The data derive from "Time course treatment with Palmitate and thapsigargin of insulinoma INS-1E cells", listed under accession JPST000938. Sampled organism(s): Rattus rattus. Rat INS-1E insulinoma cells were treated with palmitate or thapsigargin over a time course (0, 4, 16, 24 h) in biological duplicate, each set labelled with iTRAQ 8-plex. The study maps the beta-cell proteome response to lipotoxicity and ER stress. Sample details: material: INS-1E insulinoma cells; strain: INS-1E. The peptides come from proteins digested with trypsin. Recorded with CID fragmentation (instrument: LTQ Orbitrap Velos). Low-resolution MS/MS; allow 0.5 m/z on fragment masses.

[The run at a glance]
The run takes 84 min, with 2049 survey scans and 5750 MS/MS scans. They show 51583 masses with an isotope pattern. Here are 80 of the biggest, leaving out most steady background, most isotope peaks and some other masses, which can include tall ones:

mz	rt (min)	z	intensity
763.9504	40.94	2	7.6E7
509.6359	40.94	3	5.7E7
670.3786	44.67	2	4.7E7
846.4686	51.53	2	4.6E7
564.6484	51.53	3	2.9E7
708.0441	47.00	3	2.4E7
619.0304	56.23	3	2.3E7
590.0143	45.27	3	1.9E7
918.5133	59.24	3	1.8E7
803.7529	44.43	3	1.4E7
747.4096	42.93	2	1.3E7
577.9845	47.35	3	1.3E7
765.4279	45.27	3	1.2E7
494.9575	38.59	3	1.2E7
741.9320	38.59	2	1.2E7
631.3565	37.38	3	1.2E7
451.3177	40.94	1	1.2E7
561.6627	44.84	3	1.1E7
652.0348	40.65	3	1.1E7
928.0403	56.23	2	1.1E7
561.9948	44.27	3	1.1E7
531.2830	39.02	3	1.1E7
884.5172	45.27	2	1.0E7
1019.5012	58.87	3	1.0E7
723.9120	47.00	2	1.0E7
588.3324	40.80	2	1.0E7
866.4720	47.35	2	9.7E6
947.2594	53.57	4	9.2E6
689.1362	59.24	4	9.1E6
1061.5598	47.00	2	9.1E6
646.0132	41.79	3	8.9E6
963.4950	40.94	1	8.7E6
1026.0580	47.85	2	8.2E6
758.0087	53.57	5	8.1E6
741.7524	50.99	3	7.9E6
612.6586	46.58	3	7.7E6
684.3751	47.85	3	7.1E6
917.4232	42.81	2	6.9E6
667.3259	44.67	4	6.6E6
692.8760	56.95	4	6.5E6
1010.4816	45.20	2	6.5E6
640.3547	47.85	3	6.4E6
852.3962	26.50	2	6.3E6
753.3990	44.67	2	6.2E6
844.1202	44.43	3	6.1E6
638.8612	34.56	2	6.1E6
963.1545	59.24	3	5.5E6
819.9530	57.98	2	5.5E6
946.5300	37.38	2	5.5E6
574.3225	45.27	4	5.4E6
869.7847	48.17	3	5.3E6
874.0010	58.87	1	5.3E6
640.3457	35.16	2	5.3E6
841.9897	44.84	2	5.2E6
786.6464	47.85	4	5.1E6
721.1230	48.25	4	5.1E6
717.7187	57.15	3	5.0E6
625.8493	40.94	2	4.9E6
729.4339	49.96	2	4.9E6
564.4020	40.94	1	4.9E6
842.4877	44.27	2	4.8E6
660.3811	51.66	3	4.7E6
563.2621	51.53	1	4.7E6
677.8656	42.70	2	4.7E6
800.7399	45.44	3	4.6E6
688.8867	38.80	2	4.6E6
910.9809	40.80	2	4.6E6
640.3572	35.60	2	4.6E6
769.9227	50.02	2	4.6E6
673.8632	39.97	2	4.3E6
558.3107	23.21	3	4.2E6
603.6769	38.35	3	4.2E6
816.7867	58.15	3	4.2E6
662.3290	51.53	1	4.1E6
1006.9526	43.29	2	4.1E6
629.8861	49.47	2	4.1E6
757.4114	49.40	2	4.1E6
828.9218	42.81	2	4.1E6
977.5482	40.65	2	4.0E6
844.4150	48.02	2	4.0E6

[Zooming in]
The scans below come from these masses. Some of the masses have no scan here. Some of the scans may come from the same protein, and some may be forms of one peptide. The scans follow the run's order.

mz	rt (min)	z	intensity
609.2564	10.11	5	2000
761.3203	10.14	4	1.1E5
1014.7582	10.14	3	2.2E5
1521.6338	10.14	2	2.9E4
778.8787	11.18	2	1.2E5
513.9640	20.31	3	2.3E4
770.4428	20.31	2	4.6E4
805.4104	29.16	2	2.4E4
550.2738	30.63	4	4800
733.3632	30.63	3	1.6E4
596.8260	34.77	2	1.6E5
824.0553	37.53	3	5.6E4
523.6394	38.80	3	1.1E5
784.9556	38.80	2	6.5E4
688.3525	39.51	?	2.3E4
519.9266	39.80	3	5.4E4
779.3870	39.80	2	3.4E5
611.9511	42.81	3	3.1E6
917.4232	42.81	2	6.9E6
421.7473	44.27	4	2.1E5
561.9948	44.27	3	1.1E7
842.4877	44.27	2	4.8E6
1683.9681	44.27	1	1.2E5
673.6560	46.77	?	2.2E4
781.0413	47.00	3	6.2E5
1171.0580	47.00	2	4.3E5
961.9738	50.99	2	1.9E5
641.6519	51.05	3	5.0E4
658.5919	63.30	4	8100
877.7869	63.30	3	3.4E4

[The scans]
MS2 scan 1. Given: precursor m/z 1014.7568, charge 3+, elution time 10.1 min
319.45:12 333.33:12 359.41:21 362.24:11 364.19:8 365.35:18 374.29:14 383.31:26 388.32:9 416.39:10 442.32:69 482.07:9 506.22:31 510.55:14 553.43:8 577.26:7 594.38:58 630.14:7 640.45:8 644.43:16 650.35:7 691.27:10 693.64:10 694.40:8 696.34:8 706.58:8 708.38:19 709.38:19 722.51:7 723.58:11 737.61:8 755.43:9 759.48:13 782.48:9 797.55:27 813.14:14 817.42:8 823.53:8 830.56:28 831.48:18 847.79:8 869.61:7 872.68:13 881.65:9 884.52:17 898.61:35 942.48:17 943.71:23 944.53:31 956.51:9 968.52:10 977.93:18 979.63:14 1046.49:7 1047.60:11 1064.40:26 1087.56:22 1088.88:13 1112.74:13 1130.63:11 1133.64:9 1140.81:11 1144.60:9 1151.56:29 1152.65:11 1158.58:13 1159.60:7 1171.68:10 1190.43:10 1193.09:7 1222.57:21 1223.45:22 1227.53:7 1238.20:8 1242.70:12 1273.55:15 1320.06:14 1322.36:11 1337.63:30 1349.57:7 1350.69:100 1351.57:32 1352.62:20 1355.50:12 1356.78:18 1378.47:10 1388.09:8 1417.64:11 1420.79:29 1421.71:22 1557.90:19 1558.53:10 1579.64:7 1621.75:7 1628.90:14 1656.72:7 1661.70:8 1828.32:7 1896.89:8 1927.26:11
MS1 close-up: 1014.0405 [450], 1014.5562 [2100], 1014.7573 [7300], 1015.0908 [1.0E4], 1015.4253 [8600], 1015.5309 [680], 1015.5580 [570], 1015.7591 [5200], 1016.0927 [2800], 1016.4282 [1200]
Candidate peptides:
* (+304.21)-SSDVHSSGSSDAHM(+15.99)DASGPSDSDM(+15.99)PSR, 0.99
Peaks accounted for: y3 = 359.41; a1 = 364.19; y4 = 506.22; b3 = 594.38; y6 = 708.38; y21^3+ = 709.38; y7 = 823.53; b5 = 830.56; b5 iso1 = 831.48; y10-H2O = 1046.49; y10 = 1064.40; b9-H2O = 1130.63; y11 = 1151.56; y11 iso1 = 1152.65; y12 = 1222.57; y13 = 1337.63; b11 = 1350.69; b11 iso1 = 1351.57; y15 = 1621.75

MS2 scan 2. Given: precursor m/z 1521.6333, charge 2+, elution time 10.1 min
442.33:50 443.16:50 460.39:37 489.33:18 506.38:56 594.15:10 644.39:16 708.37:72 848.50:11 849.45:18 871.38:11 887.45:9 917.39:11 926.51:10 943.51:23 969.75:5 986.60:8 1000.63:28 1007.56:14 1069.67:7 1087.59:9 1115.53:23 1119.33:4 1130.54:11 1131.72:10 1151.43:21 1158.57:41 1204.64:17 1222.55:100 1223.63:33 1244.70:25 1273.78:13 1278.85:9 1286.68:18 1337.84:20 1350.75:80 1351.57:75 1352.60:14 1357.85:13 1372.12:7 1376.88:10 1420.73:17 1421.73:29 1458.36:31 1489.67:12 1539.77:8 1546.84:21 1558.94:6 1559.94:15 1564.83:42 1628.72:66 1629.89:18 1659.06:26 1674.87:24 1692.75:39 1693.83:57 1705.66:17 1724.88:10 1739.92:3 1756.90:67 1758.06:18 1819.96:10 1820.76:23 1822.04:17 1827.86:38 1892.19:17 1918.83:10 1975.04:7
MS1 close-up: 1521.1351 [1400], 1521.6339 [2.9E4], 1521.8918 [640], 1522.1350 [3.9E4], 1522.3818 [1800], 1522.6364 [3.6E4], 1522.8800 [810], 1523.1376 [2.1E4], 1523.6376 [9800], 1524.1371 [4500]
The same neutral mass as scan 1, in a different charge state and at about the same time. Recurring here: scan 1's b11, y4, y6, y11 and y12.
Candidate peptides:
* (+304.21)-SSDVHSSGSSDAHM(+15.99)DASGPSDSDM(+15.99)PSR, 0.90
Peaks accounted for: y4-NH3 = 489.33; y4 = 506.38; y6 = 708.37; b6 = 917.39; b7-H2O = 986.60; y9 = 1007.56; b9-H2O = 1130.54; b9-H2O iso1 = 1131.72; y11 = 1151.43; y12-H2O = 1204.64; y12 = 1222.55; y12 iso1 = 1223.63; y25-H2O^2+ = 1273.78; b11 = 1350.75; b11 iso1 = 1351.57; b12 = 1421.73; b13 = 1558.94; y16 = 1692.75; b15 = 1820.76

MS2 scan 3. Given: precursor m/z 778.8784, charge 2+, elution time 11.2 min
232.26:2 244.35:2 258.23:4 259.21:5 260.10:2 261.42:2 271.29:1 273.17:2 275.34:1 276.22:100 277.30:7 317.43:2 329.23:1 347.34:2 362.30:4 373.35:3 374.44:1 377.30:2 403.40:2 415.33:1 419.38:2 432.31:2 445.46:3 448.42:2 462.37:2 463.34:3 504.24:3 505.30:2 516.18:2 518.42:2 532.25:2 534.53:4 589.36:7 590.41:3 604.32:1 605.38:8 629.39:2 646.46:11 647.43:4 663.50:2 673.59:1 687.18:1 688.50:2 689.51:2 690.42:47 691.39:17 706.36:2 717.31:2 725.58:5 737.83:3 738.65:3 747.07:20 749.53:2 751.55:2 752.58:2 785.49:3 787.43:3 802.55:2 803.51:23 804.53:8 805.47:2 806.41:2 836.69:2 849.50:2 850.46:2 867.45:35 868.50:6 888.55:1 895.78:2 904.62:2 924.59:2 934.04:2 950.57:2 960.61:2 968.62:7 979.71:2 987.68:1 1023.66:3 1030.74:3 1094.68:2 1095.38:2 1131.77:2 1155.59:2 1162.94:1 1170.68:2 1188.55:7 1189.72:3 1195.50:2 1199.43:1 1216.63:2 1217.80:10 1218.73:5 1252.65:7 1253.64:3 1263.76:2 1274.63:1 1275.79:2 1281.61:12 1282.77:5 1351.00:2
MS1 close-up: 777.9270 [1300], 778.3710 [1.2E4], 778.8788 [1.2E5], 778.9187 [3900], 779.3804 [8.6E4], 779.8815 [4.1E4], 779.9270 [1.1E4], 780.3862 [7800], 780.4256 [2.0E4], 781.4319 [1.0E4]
Candidate peptides:
* (+304.21)-GTAAM(+15.99)DTPTDTR, 0.99
Peaks accounted for: y2-H2O = 258.23; y2-NH3 = 259.21; y2 = 276.22; b1 = 362.30; b2-H2O = 445.46; b2 = 463.34; b3 = 534.53; y5 = 589.36; y5 iso1 = 590.41; b4 = 605.38; y6 = 690.42; y6 iso1 = 691.39; y7-H2O = 787.43; b6-NH3 = 850.46; b6 = 867.45; b6 iso1 = 868.50; b7 = 968.62; b10-H2O = 1263.76; b10 = 1281.61; b10 iso1 = 1282.77

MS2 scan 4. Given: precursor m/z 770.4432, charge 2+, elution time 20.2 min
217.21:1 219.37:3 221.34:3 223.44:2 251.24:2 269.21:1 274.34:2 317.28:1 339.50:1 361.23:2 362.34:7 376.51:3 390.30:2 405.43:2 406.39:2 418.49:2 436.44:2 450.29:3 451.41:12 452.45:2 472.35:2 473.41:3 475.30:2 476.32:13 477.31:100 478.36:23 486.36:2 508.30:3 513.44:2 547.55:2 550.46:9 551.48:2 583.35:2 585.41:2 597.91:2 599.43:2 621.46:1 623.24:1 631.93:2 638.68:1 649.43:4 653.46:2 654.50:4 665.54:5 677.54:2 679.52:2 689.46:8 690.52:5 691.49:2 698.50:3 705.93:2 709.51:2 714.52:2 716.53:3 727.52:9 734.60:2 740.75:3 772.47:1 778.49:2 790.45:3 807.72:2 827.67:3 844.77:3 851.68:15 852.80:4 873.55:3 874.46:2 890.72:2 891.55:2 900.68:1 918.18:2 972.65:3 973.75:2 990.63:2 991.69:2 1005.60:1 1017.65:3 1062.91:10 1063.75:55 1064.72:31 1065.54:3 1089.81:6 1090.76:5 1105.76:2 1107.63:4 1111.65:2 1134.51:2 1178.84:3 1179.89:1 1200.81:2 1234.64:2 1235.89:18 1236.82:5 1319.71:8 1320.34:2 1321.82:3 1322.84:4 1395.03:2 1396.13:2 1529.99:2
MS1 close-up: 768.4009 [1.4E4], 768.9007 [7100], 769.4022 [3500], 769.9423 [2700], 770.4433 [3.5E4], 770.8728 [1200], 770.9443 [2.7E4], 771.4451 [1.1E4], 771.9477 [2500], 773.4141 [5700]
Candidate peptides:
* (+304.21)-GDPDTTVVK(+304.21), 0.99
Peaks accounted for: b1 = 362.34; y1 = 451.41; y1 iso1 = 452.45; b2 = 477.31; b2 iso1 = 478.36; y2 = 550.46; y2 iso1 = 551.48; y3 = 649.43; b4 = 689.46; b5 = 790.45; y5 = 851.68; y5 iso1 = 852.80; b6-H2O = 873.55; b6-H2O iso1 = 874.46; b7-H2O = 972.65; b7-H2O iso1 = 973.75; b7 = 990.63; y7 = 1063.75; y7 iso1 = 1064.72; b8 = 1089.81; b8 iso1 = 1090.76; y8 = 1178.84; y8 iso1 = 1179.89

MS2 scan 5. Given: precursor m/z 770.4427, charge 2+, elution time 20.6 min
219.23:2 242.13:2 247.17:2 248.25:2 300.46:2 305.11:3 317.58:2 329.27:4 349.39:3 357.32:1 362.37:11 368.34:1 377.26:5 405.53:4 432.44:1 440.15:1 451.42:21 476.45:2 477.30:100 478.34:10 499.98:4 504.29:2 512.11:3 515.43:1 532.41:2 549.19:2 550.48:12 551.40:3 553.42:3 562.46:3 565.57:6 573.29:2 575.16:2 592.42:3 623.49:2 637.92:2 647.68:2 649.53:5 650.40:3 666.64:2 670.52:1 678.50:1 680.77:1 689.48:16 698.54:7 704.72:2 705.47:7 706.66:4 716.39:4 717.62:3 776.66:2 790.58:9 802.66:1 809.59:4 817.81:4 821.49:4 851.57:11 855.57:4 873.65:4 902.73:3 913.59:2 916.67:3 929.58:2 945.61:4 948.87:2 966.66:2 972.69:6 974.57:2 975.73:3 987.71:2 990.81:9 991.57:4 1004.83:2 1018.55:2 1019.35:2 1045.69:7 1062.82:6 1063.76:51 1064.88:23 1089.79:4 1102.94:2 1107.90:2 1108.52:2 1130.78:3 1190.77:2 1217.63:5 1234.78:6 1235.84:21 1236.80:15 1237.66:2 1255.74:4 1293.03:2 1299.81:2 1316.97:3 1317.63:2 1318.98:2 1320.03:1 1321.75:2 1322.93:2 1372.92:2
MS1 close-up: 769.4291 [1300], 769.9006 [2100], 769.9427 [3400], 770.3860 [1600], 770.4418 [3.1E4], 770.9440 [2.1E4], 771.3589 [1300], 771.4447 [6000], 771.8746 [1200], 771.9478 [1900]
The same precursor as scan 4 and at about the same time. The peaks in common include scan 4's b5, b7, b8, y1, y2, y3, y5 and y7.
Candidate peptides:
* (+304.21)-GDPDTTVVK(+304.21), 0.99
Peaks accounted for: b1 = 362.37; y1 = 451.42; b2 = 477.30; b2 iso1 = 478.34; y2 = 550.48; y2 iso1 = 551.40; y3 = 649.53; y3 iso1 = 650.40; b4 = 689.48; b5 = 790.58; y5 = 851.57; b6-H2O = 873.65; b7-H2O = 972.69; b7 = 990.81; y7-H2O = 1045.69; y7 = 1063.76; y7 iso1 = 1064.88; b8 = 1089.79

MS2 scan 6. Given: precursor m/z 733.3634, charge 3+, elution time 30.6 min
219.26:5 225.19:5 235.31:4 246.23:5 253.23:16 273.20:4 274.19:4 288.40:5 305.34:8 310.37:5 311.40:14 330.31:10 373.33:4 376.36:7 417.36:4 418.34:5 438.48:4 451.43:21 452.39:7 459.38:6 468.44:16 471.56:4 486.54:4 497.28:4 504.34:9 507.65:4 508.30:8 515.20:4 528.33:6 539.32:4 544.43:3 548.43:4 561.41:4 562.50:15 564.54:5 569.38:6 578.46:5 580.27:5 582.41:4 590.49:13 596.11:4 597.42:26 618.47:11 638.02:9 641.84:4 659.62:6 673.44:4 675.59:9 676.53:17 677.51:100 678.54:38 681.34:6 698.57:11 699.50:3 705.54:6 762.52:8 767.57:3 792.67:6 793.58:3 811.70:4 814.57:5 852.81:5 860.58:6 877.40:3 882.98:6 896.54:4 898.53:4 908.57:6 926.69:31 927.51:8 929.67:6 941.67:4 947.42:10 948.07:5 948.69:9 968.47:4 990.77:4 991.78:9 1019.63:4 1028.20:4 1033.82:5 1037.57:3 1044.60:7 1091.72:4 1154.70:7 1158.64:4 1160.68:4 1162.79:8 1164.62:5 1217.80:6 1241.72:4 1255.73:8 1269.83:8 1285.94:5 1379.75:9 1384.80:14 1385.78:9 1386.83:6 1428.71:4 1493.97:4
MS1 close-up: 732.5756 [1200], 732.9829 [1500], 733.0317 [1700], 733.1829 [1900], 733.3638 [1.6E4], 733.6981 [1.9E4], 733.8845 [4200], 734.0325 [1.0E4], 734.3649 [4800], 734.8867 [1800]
Candidate peptides:
* (+304.21)-YETLDNNDDHPEK(+304.21), 0.99
Peaks accounted for: y1 = 451.43; y1 iso1 = 452.39; b1 = 468.44; y2-H2O = 562.50; b2 = 597.42; y3-H2O = 659.62; y3 = 677.51; y3 iso1 = 678.54; b3 = 698.57; b3 iso1 = 699.50; b4 = 811.70; y4 = 814.57; b5-H2O = 908.57; b5 = 926.69; b5 iso1 = 927.51; y5 = 929.67; y6 = 1044.60; b7 = 1154.70; y7 = 1158.64; y8-NH3 = 1255.73; b8 = 1269.83; b9 = 1384.80; b9 iso1 = 1385.78

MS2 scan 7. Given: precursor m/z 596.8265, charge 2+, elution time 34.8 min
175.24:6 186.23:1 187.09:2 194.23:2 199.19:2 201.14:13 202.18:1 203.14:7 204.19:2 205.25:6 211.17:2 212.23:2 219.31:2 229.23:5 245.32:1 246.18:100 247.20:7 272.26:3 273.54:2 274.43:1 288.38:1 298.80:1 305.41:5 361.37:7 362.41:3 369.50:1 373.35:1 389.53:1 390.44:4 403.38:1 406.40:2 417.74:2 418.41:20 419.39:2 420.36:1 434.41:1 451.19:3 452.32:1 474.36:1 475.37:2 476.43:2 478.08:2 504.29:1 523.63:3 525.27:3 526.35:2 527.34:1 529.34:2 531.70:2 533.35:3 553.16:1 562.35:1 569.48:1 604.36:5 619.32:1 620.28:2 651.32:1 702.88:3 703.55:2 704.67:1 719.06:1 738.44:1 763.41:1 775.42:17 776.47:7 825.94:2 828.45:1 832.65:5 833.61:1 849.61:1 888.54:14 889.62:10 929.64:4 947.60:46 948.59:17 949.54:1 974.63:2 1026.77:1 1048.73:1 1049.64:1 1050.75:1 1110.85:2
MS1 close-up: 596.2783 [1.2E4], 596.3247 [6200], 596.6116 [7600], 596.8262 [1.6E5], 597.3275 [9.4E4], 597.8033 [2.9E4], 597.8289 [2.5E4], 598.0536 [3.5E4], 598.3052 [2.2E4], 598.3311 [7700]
Candidate peptides:
* (+304.21)-LGEVEDAR, 0.99
Peaks accounted for: y1 = 175.24; y2-NH3 = 229.23; y2 = 246.18; y3 = 361.37; a1 = 390.44; b1 = 418.41; b1 iso1 = 419.39; b2 = 475.37; b3 = 604.36; y7 = 775.42; y7 iso1 = 776.47; b5 = 832.65; b5 iso1 = 833.61; b6-H2O = 929.64; b6 = 947.60; b6 iso1 = 948.59

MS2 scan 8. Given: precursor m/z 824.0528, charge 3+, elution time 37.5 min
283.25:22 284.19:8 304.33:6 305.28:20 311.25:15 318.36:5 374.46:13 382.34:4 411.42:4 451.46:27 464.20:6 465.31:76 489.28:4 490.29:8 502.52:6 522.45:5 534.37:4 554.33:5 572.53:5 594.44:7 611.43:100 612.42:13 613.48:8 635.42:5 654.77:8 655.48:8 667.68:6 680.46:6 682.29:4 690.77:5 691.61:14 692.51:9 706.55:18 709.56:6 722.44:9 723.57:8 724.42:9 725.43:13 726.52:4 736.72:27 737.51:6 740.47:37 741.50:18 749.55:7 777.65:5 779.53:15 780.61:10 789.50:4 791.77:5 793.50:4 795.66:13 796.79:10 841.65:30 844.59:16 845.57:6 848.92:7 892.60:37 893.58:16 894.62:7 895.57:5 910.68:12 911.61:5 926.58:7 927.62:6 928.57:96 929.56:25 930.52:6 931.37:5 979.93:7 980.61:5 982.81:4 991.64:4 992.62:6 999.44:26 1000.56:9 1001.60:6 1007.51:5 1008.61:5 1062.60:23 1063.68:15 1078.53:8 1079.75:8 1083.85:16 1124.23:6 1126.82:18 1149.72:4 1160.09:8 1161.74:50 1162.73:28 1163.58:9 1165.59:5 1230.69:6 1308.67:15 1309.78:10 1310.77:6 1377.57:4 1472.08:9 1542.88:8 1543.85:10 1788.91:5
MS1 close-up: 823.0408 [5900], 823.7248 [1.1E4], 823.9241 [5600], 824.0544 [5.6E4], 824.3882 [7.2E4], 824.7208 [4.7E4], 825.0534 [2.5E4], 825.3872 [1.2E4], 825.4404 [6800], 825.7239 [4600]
Candidate peptides:
* (+304.21)-C(+57.02)PEGAGDAVM(+15.99)YASTEC(+57.02)K(+304.21), 0.99
Peaks accounted for: y1 = 451.46; b1 = 465.31; a2 = 534.37; b9-H2O^2+ = 572.53; y2-NH3 = 594.44; y2 = 611.43; y2 iso1 = 612.42; y3-H2O = 722.44; b11^2+ = 736.72; y3 = 740.47; y3 iso1 = 741.50; y4 = 841.65; y5 = 928.57; y5 iso1 = 929.56; b7 = 991.64; b8 = 1062.60; b8 iso1 = 1063.68; b9 = 1161.74; b10 = 1308.67; b12 = 1542.88

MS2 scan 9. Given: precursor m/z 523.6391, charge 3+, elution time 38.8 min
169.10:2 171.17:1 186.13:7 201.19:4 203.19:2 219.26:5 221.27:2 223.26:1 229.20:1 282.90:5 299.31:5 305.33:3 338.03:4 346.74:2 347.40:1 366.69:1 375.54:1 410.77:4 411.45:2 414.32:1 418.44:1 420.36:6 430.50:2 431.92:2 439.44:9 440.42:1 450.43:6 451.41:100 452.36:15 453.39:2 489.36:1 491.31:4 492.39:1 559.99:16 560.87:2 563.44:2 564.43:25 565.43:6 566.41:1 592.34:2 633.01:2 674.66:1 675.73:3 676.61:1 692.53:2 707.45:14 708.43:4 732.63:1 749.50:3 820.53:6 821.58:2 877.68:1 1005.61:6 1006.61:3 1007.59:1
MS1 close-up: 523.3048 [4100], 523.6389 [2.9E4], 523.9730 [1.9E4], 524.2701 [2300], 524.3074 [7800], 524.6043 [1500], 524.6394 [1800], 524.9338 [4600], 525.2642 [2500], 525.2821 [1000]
Candidate peptides:
* (+304.21)-DATDLGQLK(+304.21), 0.99
Peaks accounted for: y2^2+ = 282.90; b5^2+ = 410.77; b1 = 420.36; b6^2+ = 439.44; y1 = 451.41; y1 iso1 = 452.36; b2 = 491.31; b2 iso1 = 492.39; b8^2+ = 559.99; y2 or a3 = 564.43; y3 = 692.53; b4 = 707.45; b4 iso1 = 708.43; y4 = 749.50; b5 = 820.53; b5 iso1 = 821.58; b7 = 1005.61; b7 iso1 = 1006.61

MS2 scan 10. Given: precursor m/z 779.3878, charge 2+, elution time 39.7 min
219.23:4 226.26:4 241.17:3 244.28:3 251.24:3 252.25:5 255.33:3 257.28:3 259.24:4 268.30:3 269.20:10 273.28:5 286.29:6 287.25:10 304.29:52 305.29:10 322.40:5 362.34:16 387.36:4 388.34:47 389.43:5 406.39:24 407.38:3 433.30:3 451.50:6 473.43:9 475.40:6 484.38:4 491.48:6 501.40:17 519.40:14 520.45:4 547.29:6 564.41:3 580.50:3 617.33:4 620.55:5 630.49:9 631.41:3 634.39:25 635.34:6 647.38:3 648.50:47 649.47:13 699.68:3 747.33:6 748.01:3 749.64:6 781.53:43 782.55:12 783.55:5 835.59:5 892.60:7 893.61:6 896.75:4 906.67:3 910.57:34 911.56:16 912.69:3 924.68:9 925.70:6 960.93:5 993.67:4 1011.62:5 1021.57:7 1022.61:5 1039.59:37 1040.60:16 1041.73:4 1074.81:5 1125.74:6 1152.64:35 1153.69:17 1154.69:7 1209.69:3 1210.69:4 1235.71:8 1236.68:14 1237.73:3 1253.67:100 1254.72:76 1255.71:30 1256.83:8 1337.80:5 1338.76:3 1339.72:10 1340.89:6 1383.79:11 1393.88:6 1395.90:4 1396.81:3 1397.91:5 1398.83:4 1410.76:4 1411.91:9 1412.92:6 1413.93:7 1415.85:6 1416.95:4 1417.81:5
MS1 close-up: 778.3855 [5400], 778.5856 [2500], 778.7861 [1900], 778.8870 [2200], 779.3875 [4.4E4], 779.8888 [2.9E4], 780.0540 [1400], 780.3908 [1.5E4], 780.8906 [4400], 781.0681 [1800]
Candidate peptides:
* (+304.21)-TLEEFSNEER, 0.99
Peaks accounted for: y2-H2O = 286.29; y2-NH3 = 287.25; y2 = 304.29; b1 = 406.39; b1 iso1 = 407.38; y3 = 433.30; a2 = 491.48; b2-H2O = 501.40; b2 = 519.40; y4 = 547.29; y5-NH3 = 617.33; a3 = 620.55; b3-H2O = 630.49; b3-H2O iso1 = 631.41; y5 = 634.39; y5 iso1 = 635.34; b3 = 648.50; b3 iso1 = 649.47; a4 = 749.64; y6 = 781.53; y6 iso1 = 782.55; b5-H2O = 906.67; y7 = 910.57; y7 iso1 = 911.56; b5 = 924.68; b5 iso1 = 925.70; b6-H2O = 993.67; b6 = 1011.62; y8-H2O = 1021.57; y8 = 1039.59; y8 iso1 = 1040.60; b7 = 1125.74; y9 = 1152.64; y9 iso1 = 1153.69; b8-H2O = 1236.68; b9 = 1383.79

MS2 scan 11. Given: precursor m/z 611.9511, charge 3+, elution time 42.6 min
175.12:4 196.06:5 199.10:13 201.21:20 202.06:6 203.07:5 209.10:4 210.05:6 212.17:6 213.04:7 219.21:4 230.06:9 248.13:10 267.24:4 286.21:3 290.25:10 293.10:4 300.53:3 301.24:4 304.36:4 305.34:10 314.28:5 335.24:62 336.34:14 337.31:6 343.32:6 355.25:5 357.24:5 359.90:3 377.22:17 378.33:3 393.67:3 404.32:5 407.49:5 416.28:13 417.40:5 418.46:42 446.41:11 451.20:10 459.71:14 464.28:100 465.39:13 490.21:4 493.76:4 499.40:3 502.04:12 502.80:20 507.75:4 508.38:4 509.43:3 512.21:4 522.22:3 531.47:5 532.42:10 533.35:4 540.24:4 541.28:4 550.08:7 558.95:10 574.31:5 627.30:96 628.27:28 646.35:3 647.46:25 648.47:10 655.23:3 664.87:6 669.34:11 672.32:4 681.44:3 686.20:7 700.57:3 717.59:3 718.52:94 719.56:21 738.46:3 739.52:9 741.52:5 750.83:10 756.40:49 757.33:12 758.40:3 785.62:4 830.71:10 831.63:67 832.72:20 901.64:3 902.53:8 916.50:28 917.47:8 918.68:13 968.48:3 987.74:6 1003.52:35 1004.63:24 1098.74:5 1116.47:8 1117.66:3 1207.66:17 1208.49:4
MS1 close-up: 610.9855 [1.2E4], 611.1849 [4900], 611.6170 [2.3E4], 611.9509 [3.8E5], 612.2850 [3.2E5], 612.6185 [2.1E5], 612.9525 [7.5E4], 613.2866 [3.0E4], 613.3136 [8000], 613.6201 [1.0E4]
Candidate peptides:
* (+304.21)-INDALSC(+57.02)EYEC(+57.02)R, 0.99
Peaks accounted for: y1 = 175.12; y2 = 335.24; b1 = 418.46; b6^2+ = 459.71; y3 = 464.28; y3 iso1 = 465.39; b2 = 532.42; b2 iso1 = 533.35; y8^2+ = 558.95; y4 = 627.30; y4 iso1 = 628.27; b3 = 647.46; b3 iso1 = 648.47; b4 = 718.52; b4 iso1 = 719.56; b10^2+ = 750.83; y5 = 756.40; y5 iso1 = 757.33; b11^2+ = 830.71; b5 = 831.63; b5 iso1 = 832.72; b6-NH3 = 901.64; y6 = 916.50; y6 iso1 = 917.47; b6 = 918.68; y7 = 1003.52; y7 iso1 = 1004.63; y8 = 1116.47; y8 iso1 = 1117.66; b8 = 1207.66; b8 iso1 = 1208.49

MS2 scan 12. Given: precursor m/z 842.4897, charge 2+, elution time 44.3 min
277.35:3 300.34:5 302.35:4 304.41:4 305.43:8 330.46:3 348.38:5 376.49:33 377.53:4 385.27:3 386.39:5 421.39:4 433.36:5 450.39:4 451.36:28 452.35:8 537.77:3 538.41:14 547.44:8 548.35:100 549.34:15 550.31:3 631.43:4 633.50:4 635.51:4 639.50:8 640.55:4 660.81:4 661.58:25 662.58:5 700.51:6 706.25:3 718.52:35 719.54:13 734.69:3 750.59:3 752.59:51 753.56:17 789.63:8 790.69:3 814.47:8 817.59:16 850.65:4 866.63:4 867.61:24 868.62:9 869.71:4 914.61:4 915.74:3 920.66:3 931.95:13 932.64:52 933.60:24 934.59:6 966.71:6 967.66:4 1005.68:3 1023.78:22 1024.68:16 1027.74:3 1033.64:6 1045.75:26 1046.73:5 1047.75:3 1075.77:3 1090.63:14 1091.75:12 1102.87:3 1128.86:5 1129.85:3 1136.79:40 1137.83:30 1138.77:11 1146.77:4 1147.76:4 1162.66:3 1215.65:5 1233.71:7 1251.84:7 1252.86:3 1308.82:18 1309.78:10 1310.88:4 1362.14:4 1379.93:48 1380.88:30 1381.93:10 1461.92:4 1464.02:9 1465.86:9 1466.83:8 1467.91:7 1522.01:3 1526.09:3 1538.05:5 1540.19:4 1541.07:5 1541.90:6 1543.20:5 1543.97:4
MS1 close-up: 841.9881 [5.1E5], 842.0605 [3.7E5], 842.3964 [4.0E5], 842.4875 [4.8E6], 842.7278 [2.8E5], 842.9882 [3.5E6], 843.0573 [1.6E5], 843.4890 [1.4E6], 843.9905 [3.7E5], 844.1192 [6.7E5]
Candidate peptides:
* (+304.21)-AGDLGVDLTSK(+304.21), 0.99
Peaks accounted for: a1 = 348.38; b1 = 376.49; b1 iso1 = 377.53; b2 = 433.36; y1 = 451.36; y1 iso1 = 452.35; y2 = 538.41; b3 = 548.35; b3 iso1 = 549.34; a4 = 633.50; y3 = 639.50; b4 = 661.58; b4 iso1 = 662.58; b5-H2O = 700.51; b5 = 718.52; b5 iso1 = 719.54; y4 = 752.59; y4 iso1 = 753.56; b6 = 817.59; y5-NH3 = 850.65; y5 = 867.61; y5 iso1 = 868.62; b7-H2O = 914.61; b7 = 932.64; b7 iso1 = 933.60; y6 = 966.71; y6 iso1 = 967.66; y7-H2O = 1005.68; y7 = 1023.78; y7 iso1 = 1024.68; b8-H2O = 1027.74; b8 = 1045.75; b8 iso1 = 1046.73; y8 = 1136.79; y8 iso1 = 1137.83; b9 = 1146.77; y9 = 1251.84; y9 iso1 = 1252.86; y10 = 1308.82; y10 iso1 = 1309.78

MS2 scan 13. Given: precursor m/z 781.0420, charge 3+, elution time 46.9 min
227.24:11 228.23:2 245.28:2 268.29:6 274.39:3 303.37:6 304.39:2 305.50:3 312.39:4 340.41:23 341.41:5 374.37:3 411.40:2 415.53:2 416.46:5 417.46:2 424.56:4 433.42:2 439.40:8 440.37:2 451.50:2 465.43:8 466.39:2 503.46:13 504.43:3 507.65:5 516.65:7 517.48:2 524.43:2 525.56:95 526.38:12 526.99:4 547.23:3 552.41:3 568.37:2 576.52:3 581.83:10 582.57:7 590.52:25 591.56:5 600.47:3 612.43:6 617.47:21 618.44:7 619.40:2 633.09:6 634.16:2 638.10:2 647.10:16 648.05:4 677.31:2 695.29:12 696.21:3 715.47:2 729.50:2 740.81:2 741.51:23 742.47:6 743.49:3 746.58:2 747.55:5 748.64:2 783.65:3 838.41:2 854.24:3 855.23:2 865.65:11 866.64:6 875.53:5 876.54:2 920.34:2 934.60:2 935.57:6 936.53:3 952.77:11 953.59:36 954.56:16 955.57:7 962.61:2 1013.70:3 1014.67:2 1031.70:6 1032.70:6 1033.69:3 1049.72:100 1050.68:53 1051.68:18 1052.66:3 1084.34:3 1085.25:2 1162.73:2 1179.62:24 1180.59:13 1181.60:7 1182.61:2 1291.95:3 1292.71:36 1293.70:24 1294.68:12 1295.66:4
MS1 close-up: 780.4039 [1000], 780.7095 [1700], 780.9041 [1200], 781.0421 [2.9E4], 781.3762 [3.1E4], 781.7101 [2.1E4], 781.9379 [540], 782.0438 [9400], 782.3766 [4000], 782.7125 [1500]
Candidate peptides:
* (+304.21)-C(+57.02)M(+15.99)EPDPEIPSTFNSLQR, 0.99
Peaks accounted for: y2 = 303.37; y3 = 416.46; y3 iso1 = 417.46; y7^2+ = 433.42; b1 = 465.43; b1 iso1 = 466.39; y4 = 503.46; y4 iso1 = 504.43; y9^2+ = 525.56; y10^2+ = 581.83; b7^2+ = 590.52; y5-NH3 = 600.47; b2 = 612.43; y5 = 617.47; y5 iso1 = 618.44; y12^2+ or b9^2+ = 695.29; b3 = 741.51; b3 iso1 = 742.47; y6-NH3 = 747.55; y6-NH3 iso1 = 748.64; y7 = 865.65; y7 iso1 = 866.64; y8 = 952.77; b5 = 953.59; b5 iso1 = 954.56; y9-H2O = 1031.70; y9 = 1049.72; b7 = 1179.62; b7 iso1 = 1180.59; y11 = 1291.95; b8 = 1292.71; b8 iso1 = 1293.70

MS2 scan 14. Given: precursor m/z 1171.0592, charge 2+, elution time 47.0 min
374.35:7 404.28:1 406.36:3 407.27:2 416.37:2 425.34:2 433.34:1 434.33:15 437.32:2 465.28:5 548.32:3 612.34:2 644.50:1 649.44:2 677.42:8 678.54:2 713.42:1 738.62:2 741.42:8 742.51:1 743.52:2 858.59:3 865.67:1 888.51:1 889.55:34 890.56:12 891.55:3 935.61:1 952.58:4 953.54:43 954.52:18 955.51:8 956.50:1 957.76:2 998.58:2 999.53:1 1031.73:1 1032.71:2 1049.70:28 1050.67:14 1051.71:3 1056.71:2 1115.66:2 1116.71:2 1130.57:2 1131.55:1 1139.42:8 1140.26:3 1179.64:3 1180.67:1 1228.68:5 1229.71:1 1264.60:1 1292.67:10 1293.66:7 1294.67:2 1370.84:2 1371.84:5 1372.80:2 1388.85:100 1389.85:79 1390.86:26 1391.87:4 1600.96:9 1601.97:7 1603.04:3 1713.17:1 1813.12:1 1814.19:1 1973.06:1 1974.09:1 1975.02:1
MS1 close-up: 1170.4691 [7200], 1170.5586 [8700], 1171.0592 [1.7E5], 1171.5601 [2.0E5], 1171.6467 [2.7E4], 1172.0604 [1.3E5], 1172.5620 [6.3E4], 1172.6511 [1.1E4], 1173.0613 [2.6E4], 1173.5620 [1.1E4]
Same neutral mass as scan 13, at another charge and at about the same time. Recurring here: scan 13's b1, b3, b5, b7, b8, y3, y8 and y9.
Candidate peptides:
* (+304.21)-C(+57.02)M(+15.99)EPDPEIPSTFNSLQR, 0.99
Peaks accounted for: y3 = 416.37; b1 = 465.28; a3 = 713.42; b3 = 741.42; b3 iso1 = 742.51; y13-H2O^2+ = 743.52; y8 = 952.58; b5 = 953.54; b5 iso1 = 954.52; y9 = 1049.70; b7 = 1179.64; b7 iso1 = 1180.67; b8 = 1292.67; b8 iso1 = 1293.66; y12-H2O = 1370.84; y12 = 1388.85; y14 = 1600.96; y14 iso1 = 1601.97

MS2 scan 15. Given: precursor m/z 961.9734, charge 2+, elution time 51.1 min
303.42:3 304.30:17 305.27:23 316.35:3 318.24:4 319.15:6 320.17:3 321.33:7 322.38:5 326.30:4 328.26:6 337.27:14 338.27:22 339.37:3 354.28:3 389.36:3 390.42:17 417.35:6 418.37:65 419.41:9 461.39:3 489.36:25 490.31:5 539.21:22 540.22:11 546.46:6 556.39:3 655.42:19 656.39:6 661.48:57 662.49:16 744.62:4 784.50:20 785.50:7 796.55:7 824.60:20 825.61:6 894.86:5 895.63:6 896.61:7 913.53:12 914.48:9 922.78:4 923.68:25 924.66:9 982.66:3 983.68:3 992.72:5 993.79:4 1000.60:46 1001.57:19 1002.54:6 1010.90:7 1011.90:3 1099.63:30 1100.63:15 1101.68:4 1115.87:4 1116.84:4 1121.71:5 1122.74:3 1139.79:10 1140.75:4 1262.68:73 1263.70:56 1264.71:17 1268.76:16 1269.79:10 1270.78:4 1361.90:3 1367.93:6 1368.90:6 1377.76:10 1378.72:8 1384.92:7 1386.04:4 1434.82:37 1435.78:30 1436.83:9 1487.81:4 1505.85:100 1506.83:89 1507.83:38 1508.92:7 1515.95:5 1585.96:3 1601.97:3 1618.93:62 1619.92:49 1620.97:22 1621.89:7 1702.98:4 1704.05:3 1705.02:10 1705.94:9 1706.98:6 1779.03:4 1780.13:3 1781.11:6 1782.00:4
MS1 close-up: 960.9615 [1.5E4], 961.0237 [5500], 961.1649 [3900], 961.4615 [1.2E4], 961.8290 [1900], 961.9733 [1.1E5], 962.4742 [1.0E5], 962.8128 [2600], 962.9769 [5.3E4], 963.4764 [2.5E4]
Candidate peptides:
* (+304.21)-IAGDYVSEEVW(+31.99)YR, 0.90
Peaks accounted for: y2-NH3 = 321.33; y2 = 338.27; a1 = 390.42; b1 = 418.37; b1 iso1 = 419.41; a2 = 461.39; b2 = 489.36; b2 iso1 = 490.31; b3 = 546.46; y3 = 556.39; y4 = 655.42; y4 iso1 = 656.39; b4 = 661.48; b4 iso1 = 662.49; y5 = 784.50; y5 iso1 = 785.50; a5 = 796.55; b5 = 824.60; b5 iso1 = 825.61; y6 = 913.53; b6 = 923.68; b6 iso1 = 924.66; b7-H2O = 992.72; b7-H2O iso1 = 993.79; y7 = 1000.60; y7 iso1 = 1001.57; y8 = 1099.63; y8 iso1 = 1100.63; b8-H2O = 1121.71; b8-H2O iso1 = 1122.74; b8 = 1139.79; b8 iso1 = 1140.75; y9 = 1262.68; y9 iso1 = 1263.70; b9 = 1268.76; b9 iso1 = 1269.79; b10 = 1367.93; b10 iso1 = 1368.90; y10 = 1377.76; y10 iso1 = 1378.72; y11 = 1434.82; y11 iso1 = 1435.78; y12-H2O = 1487.81; y12 = 1505.85; y12 iso1 = 1506.83; b11 = 1585.96

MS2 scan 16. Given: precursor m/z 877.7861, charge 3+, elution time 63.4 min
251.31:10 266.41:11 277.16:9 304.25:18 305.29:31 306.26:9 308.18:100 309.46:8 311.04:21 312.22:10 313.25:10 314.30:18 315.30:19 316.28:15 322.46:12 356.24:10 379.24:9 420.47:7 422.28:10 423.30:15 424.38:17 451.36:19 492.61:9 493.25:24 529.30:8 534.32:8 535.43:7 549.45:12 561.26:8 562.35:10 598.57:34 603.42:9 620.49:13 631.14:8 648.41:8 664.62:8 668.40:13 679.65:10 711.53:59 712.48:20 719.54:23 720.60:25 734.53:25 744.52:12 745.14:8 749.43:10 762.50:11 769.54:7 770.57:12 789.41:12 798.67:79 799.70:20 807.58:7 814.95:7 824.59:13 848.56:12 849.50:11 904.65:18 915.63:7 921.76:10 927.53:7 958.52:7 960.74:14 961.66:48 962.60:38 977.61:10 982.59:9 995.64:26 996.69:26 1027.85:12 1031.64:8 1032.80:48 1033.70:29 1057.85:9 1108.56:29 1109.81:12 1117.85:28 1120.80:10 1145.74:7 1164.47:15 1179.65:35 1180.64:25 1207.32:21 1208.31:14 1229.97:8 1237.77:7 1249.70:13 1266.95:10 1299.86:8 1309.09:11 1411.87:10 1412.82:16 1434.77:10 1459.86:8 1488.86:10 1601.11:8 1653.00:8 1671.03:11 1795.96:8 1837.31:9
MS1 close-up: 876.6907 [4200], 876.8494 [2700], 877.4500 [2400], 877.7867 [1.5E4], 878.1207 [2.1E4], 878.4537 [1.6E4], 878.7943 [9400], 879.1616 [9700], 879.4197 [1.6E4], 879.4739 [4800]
Candidate peptides:
* (+304.21)-EDAVEM(+15.99)LASYGLAYSLM(+15.99)K(+304.21), 0.99
Peaks accounted for: y1 = 451.36; b2 = 549.45; y2 = 598.57; b3 = 620.49; y3 = 711.53; y3 iso1 = 712.48; b4 = 719.54; y11^2+ = 762.50; y4 = 798.67; y4 iso1 = 799.70; b5 = 848.56; y5 = 961.66; b6-H2O = 977.61; b6 = 995.64; y6 = 1032.80; y6 iso1 = 1033.70; b7 = 1108.56; y7 = 1145.74; b8 = 1179.65; b8 iso1 = 1180.64; b13-H2O = 1653.00; b13 = 1671.03

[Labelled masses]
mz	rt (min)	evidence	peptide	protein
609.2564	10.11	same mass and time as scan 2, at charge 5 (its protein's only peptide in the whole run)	(+304.21)-SSDVHSSGSSDAHM(+15.99)DASGPSDSDM(+15.99)PSR	U2surp (rests on one peptide)
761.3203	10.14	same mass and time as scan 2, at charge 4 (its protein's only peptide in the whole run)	(+304.21)-SSDVHSSGSSDAHM(+15.99)DASGPSDSDM(+15.99)PSR	U2surp (rests on one peptide)
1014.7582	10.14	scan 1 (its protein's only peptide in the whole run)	(+304.21)-SSDVHSSGSSDAHM(+15.99)DASGPSDSDM(+15.99)PSR	U2surp (rests on one peptide)
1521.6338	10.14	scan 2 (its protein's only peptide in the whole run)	(+304.21)-SSDVHSSGSSDAHM(+15.99)DASGPSDSDM(+15.99)PSR	U2surp (rests on one peptide)
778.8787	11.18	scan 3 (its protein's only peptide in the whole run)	(+304.21)-GTAAM(+15.99)DTPTDTR	Ercc4 (rests on one peptide)
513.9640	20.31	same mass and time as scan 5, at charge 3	(+304.21)-GDPDTTVVK(+304.21)	Top2b
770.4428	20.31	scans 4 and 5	(+304.21)-GDPDTTVVK(+304.21)	Top2b
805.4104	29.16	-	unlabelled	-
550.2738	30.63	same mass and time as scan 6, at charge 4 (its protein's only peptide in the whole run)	(+304.21)-YETLDNNDDHPEK(+304.21)	Usp42 (rests on one peptide)
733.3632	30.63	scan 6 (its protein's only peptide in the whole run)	(+304.21)-YETLDNNDDHPEK(+304.21)	Usp42 (rests on one peptide)
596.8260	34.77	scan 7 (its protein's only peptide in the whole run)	(+304.21)-LGEVEDAR	Rhbdd2 (rests on one peptide)
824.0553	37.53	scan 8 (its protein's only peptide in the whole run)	(+304.21)-C(+57.02)PEGAGDAVM(+15.99)YASTEC(+57.02)K(+304.21)	Keap1 (rests on one peptide)
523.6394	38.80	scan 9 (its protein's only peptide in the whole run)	(+304.21)-DATDLGQLK(+304.21)	Orc5 (rests on one peptide)
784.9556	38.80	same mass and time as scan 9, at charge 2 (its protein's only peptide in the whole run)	(+304.21)-DATDLGQLK(+304.21)	Orc5 (rests on one peptide)
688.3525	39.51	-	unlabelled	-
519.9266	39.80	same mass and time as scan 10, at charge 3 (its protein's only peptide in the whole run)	(+304.21)-TLEEFSNEER	Herc1 (rests on one peptide)
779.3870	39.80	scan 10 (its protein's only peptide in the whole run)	(+304.21)-TLEEFSNEER	Herc1 (rests on one peptide)
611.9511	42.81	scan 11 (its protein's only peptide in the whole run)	(+304.21)-INDALSC(+57.02)EYEC(+57.02)R	Fam98b (rests on one peptide)
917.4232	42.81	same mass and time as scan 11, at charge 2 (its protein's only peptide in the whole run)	(+304.21)-INDALSC(+57.02)EYEC(+57.02)R	Fam98b (rests on one peptide)
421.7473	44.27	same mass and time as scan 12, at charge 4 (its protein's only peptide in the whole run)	(+304.21)-AGDLGVDLTSK(+304.21)	Etfb (rests on one peptide)
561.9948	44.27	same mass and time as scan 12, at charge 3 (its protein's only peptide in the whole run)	(+304.21)-AGDLGVDLTSK(+304.21)	Etfb (rests on one peptide)
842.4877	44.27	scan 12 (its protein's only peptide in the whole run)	(+304.21)-AGDLGVDLTSK(+304.21)	Etfb (rests on one peptide)
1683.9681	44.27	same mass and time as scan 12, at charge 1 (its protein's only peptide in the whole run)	(+304.21)-AGDLGVDLTSK(+304.21)	Etfb (rests on one peptide)
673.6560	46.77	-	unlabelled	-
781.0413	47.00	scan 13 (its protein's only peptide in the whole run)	(+304.21)-C(+57.02)M(+15.99)EPDPEIPSTFNSLQR	Adprs (rests on one peptide)
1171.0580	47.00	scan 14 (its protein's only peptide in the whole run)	(+304.21)-C(+57.02)M(+15.99)EPDPEIPSTFNSLQR	Adprs (rests on one peptide)
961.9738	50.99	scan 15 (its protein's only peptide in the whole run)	(+304.21)-IAGDYVSEEVW(+31.99)YR	Ap2a2 (rests on one peptide)
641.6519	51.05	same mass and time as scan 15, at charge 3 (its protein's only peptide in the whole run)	(+304.21)-IAGDYVSEEVW(+31.99)YR	Ap2a2 (rests on one peptide)
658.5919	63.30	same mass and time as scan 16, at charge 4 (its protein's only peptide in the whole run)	(+304.21)-EDAVEM(+15.99)LASYGLAYSLM(+15.99)K(+304.21)	Ankh (rests on one peptide)
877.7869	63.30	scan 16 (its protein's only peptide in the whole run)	(+304.21)-EDAVEM(+15.99)LASYGLAYSLM(+15.99)K(+304.21)	Ankh (rests on one peptide)